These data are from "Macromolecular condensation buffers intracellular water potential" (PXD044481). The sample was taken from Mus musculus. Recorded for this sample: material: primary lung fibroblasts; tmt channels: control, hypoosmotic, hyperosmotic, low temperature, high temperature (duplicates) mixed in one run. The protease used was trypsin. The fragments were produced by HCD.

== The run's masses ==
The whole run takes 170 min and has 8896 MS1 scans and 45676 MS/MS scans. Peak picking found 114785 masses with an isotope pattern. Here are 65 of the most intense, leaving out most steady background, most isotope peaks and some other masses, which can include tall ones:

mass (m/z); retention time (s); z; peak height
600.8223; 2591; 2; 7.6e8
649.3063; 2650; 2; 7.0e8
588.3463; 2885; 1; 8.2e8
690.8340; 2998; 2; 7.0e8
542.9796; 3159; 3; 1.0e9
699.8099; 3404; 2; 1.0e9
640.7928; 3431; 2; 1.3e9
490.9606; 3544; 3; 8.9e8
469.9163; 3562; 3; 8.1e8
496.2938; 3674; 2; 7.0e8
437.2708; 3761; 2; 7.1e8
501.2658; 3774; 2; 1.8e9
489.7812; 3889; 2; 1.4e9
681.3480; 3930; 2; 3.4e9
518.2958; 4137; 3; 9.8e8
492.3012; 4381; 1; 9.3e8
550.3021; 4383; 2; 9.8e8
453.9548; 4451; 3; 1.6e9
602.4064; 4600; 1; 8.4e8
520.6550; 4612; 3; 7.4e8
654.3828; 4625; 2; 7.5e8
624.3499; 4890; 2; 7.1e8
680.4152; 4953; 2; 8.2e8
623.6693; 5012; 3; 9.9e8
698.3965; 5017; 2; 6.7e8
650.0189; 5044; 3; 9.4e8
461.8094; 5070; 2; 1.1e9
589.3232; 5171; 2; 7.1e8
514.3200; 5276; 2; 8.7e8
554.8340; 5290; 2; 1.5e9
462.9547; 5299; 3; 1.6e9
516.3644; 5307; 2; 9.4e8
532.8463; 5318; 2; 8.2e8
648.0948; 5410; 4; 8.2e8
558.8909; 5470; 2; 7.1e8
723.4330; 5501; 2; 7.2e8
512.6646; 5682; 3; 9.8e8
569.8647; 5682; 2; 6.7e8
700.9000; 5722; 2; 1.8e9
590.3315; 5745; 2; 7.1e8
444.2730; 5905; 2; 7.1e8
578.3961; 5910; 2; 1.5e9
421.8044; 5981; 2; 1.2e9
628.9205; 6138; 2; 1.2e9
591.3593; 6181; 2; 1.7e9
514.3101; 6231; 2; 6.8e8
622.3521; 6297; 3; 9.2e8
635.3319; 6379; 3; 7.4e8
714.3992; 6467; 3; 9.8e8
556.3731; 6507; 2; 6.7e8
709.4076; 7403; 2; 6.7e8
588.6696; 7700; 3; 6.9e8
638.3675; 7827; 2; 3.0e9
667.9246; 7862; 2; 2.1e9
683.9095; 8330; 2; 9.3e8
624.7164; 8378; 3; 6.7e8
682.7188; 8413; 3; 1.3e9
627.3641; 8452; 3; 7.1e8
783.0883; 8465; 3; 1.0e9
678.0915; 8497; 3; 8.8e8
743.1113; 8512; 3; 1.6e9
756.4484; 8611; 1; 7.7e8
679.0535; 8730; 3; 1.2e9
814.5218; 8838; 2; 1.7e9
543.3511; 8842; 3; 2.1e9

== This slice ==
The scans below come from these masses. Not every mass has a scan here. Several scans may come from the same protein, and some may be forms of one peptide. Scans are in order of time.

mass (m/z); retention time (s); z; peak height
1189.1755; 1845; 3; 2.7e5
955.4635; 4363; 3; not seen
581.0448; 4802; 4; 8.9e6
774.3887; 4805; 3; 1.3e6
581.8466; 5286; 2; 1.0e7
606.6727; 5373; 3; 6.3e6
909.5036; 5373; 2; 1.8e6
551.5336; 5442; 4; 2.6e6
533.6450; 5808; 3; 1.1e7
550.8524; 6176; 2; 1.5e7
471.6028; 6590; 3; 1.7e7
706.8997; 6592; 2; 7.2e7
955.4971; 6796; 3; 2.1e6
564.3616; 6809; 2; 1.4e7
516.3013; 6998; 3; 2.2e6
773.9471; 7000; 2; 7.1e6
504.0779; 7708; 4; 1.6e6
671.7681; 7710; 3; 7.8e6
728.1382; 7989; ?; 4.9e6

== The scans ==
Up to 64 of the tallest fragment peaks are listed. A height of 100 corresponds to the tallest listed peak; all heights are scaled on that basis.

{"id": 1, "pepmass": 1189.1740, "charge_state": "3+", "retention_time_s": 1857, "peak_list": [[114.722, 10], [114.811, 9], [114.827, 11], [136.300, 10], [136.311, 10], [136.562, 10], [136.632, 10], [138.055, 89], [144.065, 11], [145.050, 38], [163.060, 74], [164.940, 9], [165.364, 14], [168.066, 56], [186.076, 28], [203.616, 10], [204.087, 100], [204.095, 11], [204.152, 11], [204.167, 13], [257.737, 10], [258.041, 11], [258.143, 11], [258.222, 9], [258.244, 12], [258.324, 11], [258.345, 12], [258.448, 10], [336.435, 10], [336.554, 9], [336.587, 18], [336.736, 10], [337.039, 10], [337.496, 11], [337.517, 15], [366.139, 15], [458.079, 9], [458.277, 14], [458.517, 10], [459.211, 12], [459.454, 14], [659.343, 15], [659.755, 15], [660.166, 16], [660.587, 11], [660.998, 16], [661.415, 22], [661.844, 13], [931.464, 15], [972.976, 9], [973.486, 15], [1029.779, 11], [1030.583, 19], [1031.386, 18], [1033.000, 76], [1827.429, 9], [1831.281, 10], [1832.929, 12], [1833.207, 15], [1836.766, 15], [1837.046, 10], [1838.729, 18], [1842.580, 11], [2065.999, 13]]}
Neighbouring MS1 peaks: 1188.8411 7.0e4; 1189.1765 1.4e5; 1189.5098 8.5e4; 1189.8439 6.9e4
Proposed peptides: no confident match

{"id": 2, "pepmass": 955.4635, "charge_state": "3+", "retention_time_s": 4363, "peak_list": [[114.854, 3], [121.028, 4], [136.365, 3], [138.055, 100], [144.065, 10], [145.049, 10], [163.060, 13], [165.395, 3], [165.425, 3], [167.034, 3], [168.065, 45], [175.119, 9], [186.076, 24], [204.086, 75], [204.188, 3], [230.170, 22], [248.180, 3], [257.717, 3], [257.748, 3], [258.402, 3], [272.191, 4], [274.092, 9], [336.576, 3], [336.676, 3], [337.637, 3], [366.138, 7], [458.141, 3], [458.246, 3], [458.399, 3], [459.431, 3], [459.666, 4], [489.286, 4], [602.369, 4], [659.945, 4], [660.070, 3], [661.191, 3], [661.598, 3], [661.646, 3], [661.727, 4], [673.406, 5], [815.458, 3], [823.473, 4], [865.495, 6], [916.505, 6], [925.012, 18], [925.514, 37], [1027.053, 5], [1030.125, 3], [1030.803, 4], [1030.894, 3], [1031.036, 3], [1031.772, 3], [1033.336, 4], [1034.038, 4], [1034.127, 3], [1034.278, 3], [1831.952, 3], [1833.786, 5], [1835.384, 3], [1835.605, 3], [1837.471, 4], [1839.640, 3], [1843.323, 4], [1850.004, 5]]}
Proposed peptides:
- [+229.1629]-TGTIAIQN[+1216.4229]TTQLR via the M+2 peak (0.90)
What each peak is: y1 175.119; b3 489.286; b4 602.369; b5 673.406; oxonium HexNAc fragment 138.055; oxonium HexNAc fragment 144.065; oxonium HexNAc-2H2O 168.065; oxonium HexNAc-H2O 186.076; oxonium HexNAc 204.086; oxonium HexHexNAc 366.138; Y0^2+ 823.473; Y1^2+ 925.012; intact tag 230.170; Y1^2+ isotope 925.514

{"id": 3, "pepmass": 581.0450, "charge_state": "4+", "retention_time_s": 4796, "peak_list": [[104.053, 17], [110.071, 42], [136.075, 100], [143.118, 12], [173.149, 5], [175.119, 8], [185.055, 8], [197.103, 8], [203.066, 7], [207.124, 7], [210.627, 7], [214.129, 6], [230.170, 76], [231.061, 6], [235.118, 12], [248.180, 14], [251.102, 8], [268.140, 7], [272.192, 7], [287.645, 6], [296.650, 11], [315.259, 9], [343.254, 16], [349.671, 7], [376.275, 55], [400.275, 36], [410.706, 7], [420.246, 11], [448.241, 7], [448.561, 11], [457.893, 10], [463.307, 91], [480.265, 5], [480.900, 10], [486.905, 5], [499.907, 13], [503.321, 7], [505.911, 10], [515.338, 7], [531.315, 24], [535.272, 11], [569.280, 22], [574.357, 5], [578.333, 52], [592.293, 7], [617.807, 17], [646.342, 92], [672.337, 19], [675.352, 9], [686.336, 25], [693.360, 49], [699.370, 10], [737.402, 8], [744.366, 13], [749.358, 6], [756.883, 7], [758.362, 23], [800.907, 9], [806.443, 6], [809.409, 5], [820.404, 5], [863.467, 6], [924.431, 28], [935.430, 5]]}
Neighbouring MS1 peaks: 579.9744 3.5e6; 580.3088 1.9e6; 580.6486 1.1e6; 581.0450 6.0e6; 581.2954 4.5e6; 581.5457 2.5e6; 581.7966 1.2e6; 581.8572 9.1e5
Proposed peptides:
- [+229.1629]-LGMDYDGRPHSGLDDSK[+229.1629] (0.99)
What each peak is: y1 376.275; y2 463.307; y3 578.333; y4 693.360; y5 806.443; y6 863.467; y11^2+ 699.370; y12^2+ 756.883; b1 343.254; b2 400.275; b3 531.315; b4 646.342; b5 809.409; b6 924.431; b8^2+ 569.280; b9^2+ 617.807; b10^2+ 686.336; b10^3+ 457.893; b11^3+ 486.905; b12^2+ 758.362; b12^3+ 505.911; y4-H2O 675.352; y8-H2O^2+ 535.272; b12-H2O^2+ 749.358; a1 315.259; a3 503.321; internal DS-H2O 185.055; internal DS 203.066; internal PH-CO 207.124; internal GR 214.129; internal DD 231.061; internal PH 235.118; internal GRPH 448.241; imm. M 104.053; imm. H 110.071; imm. Y 136.075; intact tag 230.170

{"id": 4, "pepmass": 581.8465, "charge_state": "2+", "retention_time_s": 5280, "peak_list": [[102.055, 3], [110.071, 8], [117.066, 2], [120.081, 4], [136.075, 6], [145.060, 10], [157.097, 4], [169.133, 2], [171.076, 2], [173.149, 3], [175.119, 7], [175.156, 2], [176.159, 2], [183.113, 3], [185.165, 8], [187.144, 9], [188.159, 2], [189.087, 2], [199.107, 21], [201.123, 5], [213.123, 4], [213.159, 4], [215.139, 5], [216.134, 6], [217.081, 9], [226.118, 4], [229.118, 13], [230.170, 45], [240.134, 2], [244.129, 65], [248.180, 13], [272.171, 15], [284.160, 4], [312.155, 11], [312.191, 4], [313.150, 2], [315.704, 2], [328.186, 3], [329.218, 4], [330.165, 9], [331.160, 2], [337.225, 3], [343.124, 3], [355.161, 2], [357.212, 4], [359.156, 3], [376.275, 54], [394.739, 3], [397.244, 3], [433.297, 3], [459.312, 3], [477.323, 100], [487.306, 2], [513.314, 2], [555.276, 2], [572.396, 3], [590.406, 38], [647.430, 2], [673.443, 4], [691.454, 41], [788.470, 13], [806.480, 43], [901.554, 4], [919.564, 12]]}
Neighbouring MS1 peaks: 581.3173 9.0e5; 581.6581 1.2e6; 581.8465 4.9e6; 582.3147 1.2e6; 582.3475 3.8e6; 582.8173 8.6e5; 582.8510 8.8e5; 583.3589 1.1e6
Proposed peptides:
- SGVLDTLTK[+229.1629] (0.99)
What each peak is: y1 376.275; y2 477.323; y3 590.406; y4 691.454; y5 806.480; y6 919.564; b2 145.060; b3 244.129; b4 357.212; y2-H2O 459.312; y3-H2O 572.396; y4-H2O 673.443; y4-H2O^2+ 337.225; y5-H2O 788.470; y5-H2O^2+ 394.739; y6-H2O 901.554; b3-H2O 226.118; b6-H2O 555.276; a2 117.066; a3 216.134; a4 329.218; internal GV 157.097; internal VL-CO 185.165; internal TL-CO 187.144; internal DT-CO 189.087; internal LD-CO 201.123; internal VL 213.159; internal TL 215.139; internal DT 217.081; internal LD 229.118; internal LDT-H2O 312.155; internal VLD 328.186; internal LDT 330.165; intact tag 230.170

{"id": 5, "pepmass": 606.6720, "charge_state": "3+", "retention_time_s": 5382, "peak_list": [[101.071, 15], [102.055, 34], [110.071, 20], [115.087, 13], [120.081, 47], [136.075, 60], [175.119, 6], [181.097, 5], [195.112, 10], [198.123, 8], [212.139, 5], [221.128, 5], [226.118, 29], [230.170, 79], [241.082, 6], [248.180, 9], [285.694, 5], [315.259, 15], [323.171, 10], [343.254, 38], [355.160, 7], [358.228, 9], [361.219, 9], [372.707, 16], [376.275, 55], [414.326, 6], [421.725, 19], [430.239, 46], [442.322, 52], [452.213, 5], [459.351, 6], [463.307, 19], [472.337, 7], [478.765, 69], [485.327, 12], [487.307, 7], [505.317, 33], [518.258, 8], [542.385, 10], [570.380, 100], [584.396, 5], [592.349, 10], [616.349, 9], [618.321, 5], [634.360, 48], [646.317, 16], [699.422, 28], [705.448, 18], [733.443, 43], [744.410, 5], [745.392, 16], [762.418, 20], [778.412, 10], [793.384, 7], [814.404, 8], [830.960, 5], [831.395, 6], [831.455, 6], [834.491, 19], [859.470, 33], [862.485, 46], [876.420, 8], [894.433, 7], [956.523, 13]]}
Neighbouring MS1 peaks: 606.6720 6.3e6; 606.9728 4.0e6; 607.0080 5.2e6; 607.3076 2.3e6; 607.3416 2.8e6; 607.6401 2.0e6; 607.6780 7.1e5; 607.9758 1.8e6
Proposed peptides:
- [+229.1629]-LVQYEPPQEEK[+229.1629] (0.99)
What each peak is: y1 376.275; y2 505.317; y3 634.360; y4 762.418; y5 859.470; y5^2+ 430.239; y6 956.523; y6^2+ 478.765; b1 343.254; b2 442.322; b3 570.380; b4 733.443; b5 862.485; y2-H2O 487.307; y3-H2O 616.349; y4-H2O 744.410; y4-NH3 745.392; y4-H2O^2+ 372.707; y5-NH3^2+ 421.725; a1 315.259; a2 414.326; a3 542.385; a4 705.448; a5 834.491; internal PP 195.112; internal PQ-CO 198.123; internal PQ 226.118; internal PPQ 323.171; internal PQE 355.160; internal EPPQ 452.213; imm. Q 101.071; imm. E 102.055; imm. Y 136.075; intact tag 230.170
Apparently also in the isolation window: [+229.1629]-QC[+57.0215]QFTFGEESK[+229.1629]/3 at m/z 606.97, with y2 463.307; b2 518.258; y3 592.349; b3 646.317; y5 778.412; b4 793.384; b5 894.433

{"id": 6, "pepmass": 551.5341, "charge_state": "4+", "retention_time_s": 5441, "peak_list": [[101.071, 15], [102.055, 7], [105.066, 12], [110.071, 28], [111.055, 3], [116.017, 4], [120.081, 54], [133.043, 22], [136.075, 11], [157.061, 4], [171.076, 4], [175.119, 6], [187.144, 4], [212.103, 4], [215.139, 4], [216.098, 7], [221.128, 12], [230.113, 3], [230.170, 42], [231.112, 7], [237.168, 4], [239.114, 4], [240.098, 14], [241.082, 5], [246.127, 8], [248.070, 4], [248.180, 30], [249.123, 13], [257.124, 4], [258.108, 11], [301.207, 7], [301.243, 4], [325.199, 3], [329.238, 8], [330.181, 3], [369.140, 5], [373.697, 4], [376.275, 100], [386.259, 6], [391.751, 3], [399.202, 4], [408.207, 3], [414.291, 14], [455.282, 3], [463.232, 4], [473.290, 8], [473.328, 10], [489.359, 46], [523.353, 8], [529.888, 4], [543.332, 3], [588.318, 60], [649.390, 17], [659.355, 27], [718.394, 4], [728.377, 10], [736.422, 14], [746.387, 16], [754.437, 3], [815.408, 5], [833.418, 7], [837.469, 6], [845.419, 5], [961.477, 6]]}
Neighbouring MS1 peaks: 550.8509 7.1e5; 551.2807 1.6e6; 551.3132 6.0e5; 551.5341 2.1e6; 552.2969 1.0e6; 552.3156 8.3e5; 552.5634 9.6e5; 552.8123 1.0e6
Proposed peptides:
- [+229.1629]-VGSDASSQQEFTSC[+57.0215]LK[+229.1629] via the M+1 peak (0.99)
What each peak is: y1 376.275; y2 489.359; y3 649.390; y3^2+ 325.199; y4 736.422; y5 837.469; b1 329.238; b2 386.259; b3 473.290; b4 588.318; b5 659.355; b6 746.387; b7 833.418; b8 961.477; b3-H2O 455.282; b6-H2O 728.377; b7-H2O 815.408; a1 301.243; a6 718.394; internal SQ 216.098; internal FT-CO 221.128; internal QE-CO 230.113; internal FT-H2O 231.112; internal QE-H2O 240.098; internal SC[+57.0215] 248.070; internal FT 249.123; internal QQ 257.124; internal QE 258.108; imm. Q 101.071; imm. E 102.055; imm. F 120.081; imm. C(cam) 133.043; intact tag 230.170

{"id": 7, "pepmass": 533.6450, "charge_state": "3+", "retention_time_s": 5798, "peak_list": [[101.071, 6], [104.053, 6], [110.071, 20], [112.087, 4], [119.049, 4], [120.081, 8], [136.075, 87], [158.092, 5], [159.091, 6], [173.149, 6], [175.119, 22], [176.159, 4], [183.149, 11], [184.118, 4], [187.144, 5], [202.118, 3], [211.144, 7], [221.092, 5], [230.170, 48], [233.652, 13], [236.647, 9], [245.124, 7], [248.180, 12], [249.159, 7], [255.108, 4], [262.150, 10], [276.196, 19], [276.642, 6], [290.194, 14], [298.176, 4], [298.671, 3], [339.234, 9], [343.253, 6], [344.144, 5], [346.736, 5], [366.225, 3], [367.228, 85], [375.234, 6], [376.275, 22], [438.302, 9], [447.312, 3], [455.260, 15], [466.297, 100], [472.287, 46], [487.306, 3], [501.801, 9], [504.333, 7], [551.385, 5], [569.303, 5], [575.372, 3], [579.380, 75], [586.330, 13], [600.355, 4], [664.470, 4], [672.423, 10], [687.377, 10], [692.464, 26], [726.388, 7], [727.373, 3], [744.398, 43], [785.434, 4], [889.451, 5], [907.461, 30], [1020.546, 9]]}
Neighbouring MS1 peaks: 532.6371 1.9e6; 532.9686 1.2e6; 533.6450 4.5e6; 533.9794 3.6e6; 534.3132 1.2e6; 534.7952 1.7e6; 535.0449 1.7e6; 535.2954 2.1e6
Proposed peptides:
- [+229.1629]-HVLLYGTNPLSR (0.99)
What each peak is: y1 175.119; y2 262.150; y3 375.234; y4 472.287; y4^2+ 236.647; y5 586.330; y6 687.377; y7 744.398; y8 907.461; y9 1020.546; b1 367.228; b1^2+ 184.118; b2 466.297; b2^2+ 233.652; b3 579.380; b3^2+ 290.194; b4 692.464; b4^2+ 346.736; y1-NH3 158.092; y2-NH3 245.124; y4-NH3 455.260; y5-NH3 569.303; y7-H2O 726.388; y7-NH3 727.373; y8-H2O 889.451; a1 339.234; a2 438.302; a3 551.385; a4 664.470; internal PL-CO 183.149; internal PL 211.144; internal YG 221.092; internal PLS 298.176; imm. H 110.071; imm. R-NH3 112.087; imm. Y 136.075; intact tag 230.170

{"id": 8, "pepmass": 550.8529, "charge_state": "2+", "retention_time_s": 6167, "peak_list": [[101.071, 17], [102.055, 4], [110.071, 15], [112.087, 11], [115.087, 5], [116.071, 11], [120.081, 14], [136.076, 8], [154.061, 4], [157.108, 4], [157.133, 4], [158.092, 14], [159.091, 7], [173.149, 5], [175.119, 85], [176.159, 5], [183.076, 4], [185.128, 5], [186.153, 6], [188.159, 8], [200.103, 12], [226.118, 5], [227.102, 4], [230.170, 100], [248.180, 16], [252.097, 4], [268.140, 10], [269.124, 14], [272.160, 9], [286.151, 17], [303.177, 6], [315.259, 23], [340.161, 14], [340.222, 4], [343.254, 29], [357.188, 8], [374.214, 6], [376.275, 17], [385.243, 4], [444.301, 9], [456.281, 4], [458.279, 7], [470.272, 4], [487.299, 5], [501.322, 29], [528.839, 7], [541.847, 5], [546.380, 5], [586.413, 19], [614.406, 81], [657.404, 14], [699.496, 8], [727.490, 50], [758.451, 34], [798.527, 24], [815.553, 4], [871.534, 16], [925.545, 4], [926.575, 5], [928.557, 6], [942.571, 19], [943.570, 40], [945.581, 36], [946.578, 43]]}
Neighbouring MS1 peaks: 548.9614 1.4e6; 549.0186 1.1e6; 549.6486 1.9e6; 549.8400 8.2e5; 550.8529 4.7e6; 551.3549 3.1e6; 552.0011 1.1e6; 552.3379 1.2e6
Proposed peptides:
- [+229.1629]-LTGLLAQR (0.99)
What each peak is: y1 175.119; y2 303.177; y3 374.214; y4 487.299; y6 657.404; y7 758.451; b1 343.254; b2 444.301; b3 501.322; b4 614.406; b5 727.490; b6 798.527; y1-H2O 157.108; y1-NH3 158.092; y2-NH3 286.151; y3-NH3 357.188; y4-NH3 470.272; a1 315.259; a4 586.413; a5 699.496; p-H2O^2+ 541.847; internal LA-CO 157.133; internal LA 185.128; internal AQ 200.103; internal TGL 272.160; internal TGLL 385.243; imm. Q 101.071; imm. R-NH3 112.087; intact tag 230.170

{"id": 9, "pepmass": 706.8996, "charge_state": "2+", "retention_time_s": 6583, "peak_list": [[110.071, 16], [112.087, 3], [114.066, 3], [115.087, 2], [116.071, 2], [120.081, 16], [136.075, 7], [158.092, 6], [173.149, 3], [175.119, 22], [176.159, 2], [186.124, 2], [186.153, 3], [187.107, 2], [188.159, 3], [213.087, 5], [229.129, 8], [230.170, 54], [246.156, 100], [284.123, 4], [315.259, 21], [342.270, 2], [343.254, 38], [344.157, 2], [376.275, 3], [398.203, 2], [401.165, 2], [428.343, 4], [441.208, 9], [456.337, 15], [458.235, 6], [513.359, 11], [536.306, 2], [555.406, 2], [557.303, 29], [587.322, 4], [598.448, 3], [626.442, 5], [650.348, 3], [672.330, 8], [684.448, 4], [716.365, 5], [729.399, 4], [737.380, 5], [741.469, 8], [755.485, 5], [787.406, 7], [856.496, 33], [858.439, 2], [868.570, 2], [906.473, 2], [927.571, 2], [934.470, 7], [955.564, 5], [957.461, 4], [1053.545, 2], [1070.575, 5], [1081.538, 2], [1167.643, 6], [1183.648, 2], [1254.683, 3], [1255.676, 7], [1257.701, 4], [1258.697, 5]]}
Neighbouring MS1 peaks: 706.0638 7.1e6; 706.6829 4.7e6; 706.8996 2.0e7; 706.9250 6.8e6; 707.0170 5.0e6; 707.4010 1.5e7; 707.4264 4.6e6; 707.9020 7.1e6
Proposed peptides:
- [+229.1629]-LIGIDDVPDAR (0.99)
What each peak is: y1 175.119; y2 246.156; y4 458.235; y5 557.303; y6 672.330; y9 957.461; b1 343.254; b2 456.337; b3 513.359; b4 626.442; b5 741.469; b6 856.496; b7 955.564; b9 1167.643; y1-NH3 158.092; y2-NH3 229.129; y3-NH3 344.157; y4-NH3 441.208; a1 315.259; a2 428.343; a4 598.448; a7 927.571; internal PD 213.087; internal PDA 284.123; internal GIDD 401.165; imm. R-NH3 112.087; intact tag 230.170

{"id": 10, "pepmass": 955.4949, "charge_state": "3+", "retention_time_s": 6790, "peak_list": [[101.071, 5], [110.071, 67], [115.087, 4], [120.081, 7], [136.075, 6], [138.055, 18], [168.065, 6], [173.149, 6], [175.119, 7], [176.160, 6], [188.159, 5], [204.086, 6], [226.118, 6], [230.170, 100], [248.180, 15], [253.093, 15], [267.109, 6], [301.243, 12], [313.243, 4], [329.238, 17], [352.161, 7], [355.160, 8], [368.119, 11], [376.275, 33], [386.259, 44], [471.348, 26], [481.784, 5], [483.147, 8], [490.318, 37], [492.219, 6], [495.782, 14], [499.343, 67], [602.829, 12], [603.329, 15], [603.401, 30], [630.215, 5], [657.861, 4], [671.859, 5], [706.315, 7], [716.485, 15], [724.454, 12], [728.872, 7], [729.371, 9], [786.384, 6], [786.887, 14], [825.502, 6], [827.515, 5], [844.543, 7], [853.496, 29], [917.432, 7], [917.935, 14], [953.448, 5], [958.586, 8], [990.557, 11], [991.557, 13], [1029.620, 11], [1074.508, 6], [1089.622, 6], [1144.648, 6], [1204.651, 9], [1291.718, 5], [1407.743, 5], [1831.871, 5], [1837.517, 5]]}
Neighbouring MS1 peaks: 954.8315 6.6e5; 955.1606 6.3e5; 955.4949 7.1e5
Proposed peptides:
- [+229.1629]-VGIPQEHVDHDDFDANQLLNK[+229.1629] via the M+2 peak (0.99)
What each peak is: y1 376.275; y2 490.318; y3 603.401; y4 716.485; y5 844.543; y6 958.586; y7 1029.620; y8 1144.648; y9 1291.718; b1 329.238; b2 386.259; b3 499.343; b5 724.454; b6 853.496; b7 990.557; b7^2+ 495.782; b8 1089.622; b9 1204.651; b9^2+ 602.829; b11^2+ 728.872; b12^2+ 786.384; b14^2+ 917.432; y5-NH3 827.515; a1 301.243; a3 471.348; a6 825.502; internal PQ 226.118; internal DH 253.093; internal EH 267.109; internal HVD 352.161; internal PQE 355.160; internal DHD 368.119; internal DHDD 483.147; internal PQEH 492.219; internal PQEHVD 706.315; imm. Q 101.071; imm. H 110.071; imm. F 120.081; intact tag 230.170; b9^2+ isotope 603.329; b11^2+ isotope 729.371; b12^2+ isotope 786.887; b14^2+ isotope 917.935; b7 isotope 991.557

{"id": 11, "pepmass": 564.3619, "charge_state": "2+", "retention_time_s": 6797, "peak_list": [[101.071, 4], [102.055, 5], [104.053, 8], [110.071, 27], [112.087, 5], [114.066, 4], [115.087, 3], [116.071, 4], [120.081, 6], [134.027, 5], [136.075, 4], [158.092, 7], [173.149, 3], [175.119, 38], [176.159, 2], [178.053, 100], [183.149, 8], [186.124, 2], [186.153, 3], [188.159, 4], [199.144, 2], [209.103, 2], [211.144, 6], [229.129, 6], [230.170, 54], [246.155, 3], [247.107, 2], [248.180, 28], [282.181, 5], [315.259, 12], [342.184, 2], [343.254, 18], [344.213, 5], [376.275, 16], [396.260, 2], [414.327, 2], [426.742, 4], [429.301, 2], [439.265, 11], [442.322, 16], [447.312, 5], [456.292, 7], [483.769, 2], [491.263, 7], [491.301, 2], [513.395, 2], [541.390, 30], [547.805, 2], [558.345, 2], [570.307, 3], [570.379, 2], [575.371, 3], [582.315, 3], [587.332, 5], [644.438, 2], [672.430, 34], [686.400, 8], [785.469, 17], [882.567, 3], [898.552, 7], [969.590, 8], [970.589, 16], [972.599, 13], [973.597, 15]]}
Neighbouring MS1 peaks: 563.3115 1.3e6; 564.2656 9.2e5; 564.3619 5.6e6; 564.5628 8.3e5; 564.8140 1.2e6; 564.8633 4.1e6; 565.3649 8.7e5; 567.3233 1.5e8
Proposed peptides:
- [+229.1629]-IVVMPIAR (0.99)
What each peak is: y1 175.119; y2 246.155; y4 456.292; y5 587.332; y6 686.400; y7 785.469; b1 343.254; b2 442.322; b3 541.390; b4 672.430; b6 882.567; y1-NH3 158.092; y2-NH3 229.129; y4-NH3 439.265; y5-NH3 570.307; a1 315.259; a2 414.327; a3 513.395; a4 644.438; internal PIA 282.181; internal MPI 342.184; imm. M 104.053; imm. R-NH3 112.087; intact tag 230.170

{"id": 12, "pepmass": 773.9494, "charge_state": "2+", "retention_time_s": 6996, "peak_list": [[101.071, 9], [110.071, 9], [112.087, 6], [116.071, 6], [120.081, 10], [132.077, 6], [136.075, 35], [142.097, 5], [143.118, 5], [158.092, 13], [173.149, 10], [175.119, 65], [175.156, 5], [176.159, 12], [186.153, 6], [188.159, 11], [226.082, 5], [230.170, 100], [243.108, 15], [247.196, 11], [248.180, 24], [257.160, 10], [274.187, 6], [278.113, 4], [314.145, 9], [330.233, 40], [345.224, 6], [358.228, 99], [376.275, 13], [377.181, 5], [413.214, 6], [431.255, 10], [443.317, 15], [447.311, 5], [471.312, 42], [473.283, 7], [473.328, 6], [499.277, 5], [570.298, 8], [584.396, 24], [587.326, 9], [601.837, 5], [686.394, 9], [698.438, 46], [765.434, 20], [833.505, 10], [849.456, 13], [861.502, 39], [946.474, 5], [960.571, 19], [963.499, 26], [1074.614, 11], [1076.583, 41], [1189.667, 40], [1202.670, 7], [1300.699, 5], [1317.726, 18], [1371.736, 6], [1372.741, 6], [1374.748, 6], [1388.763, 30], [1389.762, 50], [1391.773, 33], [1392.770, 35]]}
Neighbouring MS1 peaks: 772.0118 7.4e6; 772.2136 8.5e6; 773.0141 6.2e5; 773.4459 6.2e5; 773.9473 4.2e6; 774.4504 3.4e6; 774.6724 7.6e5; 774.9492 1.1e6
Proposed peptides:
- [+229.1629]-QILNYVNQAVR (0.99)
What each peak is: y1 175.119; y2 274.187; y3 345.224; y4 473.283; y5 587.326; y6 686.394; y7 849.456; y8 963.499; y9 1076.583; y10 1189.667; b1 358.228; b2 471.312; b3 584.396; b4 698.438; b5 861.502; b6 960.571; b7 1074.614; b8 1202.670; y1-NH3 158.092; y2-NH3 257.160; y5-NH3 570.298; y8-NH3 946.474; a1 330.233; a2 443.317; a5 833.505; p-NH3^2+ 765.434; internal NQ 243.108; internal NY 278.113; internal NQA 314.145; internal NYV 377.181; internal VNQA 413.214; imm. Q 101.071; imm. R-NH3 112.087; imm. Y 136.075; intact tag 230.170

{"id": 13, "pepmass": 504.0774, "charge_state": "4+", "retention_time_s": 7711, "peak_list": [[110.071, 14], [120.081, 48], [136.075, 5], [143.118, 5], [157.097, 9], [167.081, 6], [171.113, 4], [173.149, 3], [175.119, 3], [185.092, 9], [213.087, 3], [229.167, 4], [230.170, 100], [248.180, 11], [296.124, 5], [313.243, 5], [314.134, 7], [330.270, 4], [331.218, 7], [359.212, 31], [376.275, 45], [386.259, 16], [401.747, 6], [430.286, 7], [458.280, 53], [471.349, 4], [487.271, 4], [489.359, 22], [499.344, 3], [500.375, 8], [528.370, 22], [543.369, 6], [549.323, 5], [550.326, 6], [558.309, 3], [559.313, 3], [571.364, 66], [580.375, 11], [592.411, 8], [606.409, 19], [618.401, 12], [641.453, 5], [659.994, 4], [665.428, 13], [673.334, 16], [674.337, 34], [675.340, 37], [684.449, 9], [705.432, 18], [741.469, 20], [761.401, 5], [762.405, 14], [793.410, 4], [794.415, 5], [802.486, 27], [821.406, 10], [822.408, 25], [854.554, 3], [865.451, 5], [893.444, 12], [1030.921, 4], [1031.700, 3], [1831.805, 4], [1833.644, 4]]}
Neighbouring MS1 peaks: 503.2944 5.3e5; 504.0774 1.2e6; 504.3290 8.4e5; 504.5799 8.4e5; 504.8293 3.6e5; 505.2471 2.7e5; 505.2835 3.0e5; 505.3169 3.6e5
Proposed peptides:
- [+229.1629]-EVLLGLK[+229.1629]PSEIK[+229.1629] (0.99)
What each peak is: y1 376.275; y2 489.359; y3 618.401; y4 705.432; y5 802.486; y5^2+ 401.747; y6^2+ 580.375; y8^2+ 665.428; b1 359.212; b2 458.280; b3 571.364; b4 684.449; b5 741.469; b6 854.554; b7^2+ 606.409; y2-H2O 471.349; a1 331.218; a2 430.286; a3 543.369; internal LG-CO 143.118; internal PS-CO 157.097; internal PS-H2O 167.081; internal LG 171.113; internal PS 185.092; internal PSE-H2O 296.124; internal PSE 314.134; internal GLK[+229.1629] 528.370; internal LGLK[+229.1629] 641.453; intact tag 230.170

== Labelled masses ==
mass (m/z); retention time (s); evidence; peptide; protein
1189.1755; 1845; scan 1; no label; -
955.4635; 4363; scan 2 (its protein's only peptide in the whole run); [+229.1629]-TGTIAIQN[+1216.4229]TTQLR via the M+2 peak; Fat1 (rests on one peptide)
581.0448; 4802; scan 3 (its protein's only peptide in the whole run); [+229.1629]-LGMDYDGRPHSGLDDSK[+229.1629]; Eri1 (rests on one peptide)
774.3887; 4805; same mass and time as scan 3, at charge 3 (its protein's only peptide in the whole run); [+229.1629]-LGMDYDGRPHSGLDDSK[+229.1629]; Eri1 (rests on one peptide)
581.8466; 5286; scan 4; SGVLDTLTK[+229.1629]; Mycbp
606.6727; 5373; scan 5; [+229.1629]-LVQYEPPQEEK[+229.1629]; Mycbp
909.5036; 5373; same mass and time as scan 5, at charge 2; [+229.1629]-LVQYEPPQEEK[+229.1629]; Mycbp
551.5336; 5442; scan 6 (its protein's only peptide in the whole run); [+229.1629]-VGSDASSQQEFTSC[+57.0215]LK[+229.1629] via the M+1 peak; Pex19 (rests on one peptide)
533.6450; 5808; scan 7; [+229.1629]-HVLLYGTNPLSR; Hdac7
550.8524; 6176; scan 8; [+229.1629]-LTGLLAQR; Hdac7
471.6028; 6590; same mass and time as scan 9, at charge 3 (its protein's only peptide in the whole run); [+229.1629]-LIGIDDVPDAR; Dab2 (rests on one peptide)
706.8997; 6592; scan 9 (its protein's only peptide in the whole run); [+229.1629]-LIGIDDVPDAR; Dab2 (rests on one peptide)
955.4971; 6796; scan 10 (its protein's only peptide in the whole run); [+229.1629]-VGIPQEHVDHDDFDANQLLNK[+229.1629] via the M+2 peak; Dab2 (rests on one peptide)
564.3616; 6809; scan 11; [+229.1629]-IVVMPIAR; Hdac7
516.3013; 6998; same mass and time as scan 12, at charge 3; [+229.1629]-QILNYVNQAVR; Arhgef12
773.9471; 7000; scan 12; [+229.1629]-QILNYVNQAVR; Arhgef12
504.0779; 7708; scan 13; [+229.1629]-EVLLGLK[+229.1629]PSEIK[+229.1629]; Arhgef12
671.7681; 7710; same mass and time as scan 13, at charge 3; [+229.1629]-EVLLGLK[+229.1629]PSEIK[+229.1629]; Arhgef12
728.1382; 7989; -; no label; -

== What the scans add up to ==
- Scans 4 and 5: 2 peptides of c-Myc-binding protein (Mycbp, Q9EQS3). These scans cover residues 21-29 and 90-100 of its 103 residues.
- Scans 7, 8 and 11: 3 peptides of Histone deacetylase 7 (Hdac7, Q8C2B3). These scans cover residues 572-583, 591-598 and 767-774 of its 938 residues.
- Scans 9 and 10: 2 peptides of Disabled homolog 2 (Dab2, P98078). These scans cover residues 54-64 and 688-708 of its 766 residues.
- Scans 12 and 13: 2 peptides of Rho guanine nucleotide exchange factor 12 (Arhgef12, Q8R4H2). These scans cover residues 776-787 and 969-979 of its 1543 residues.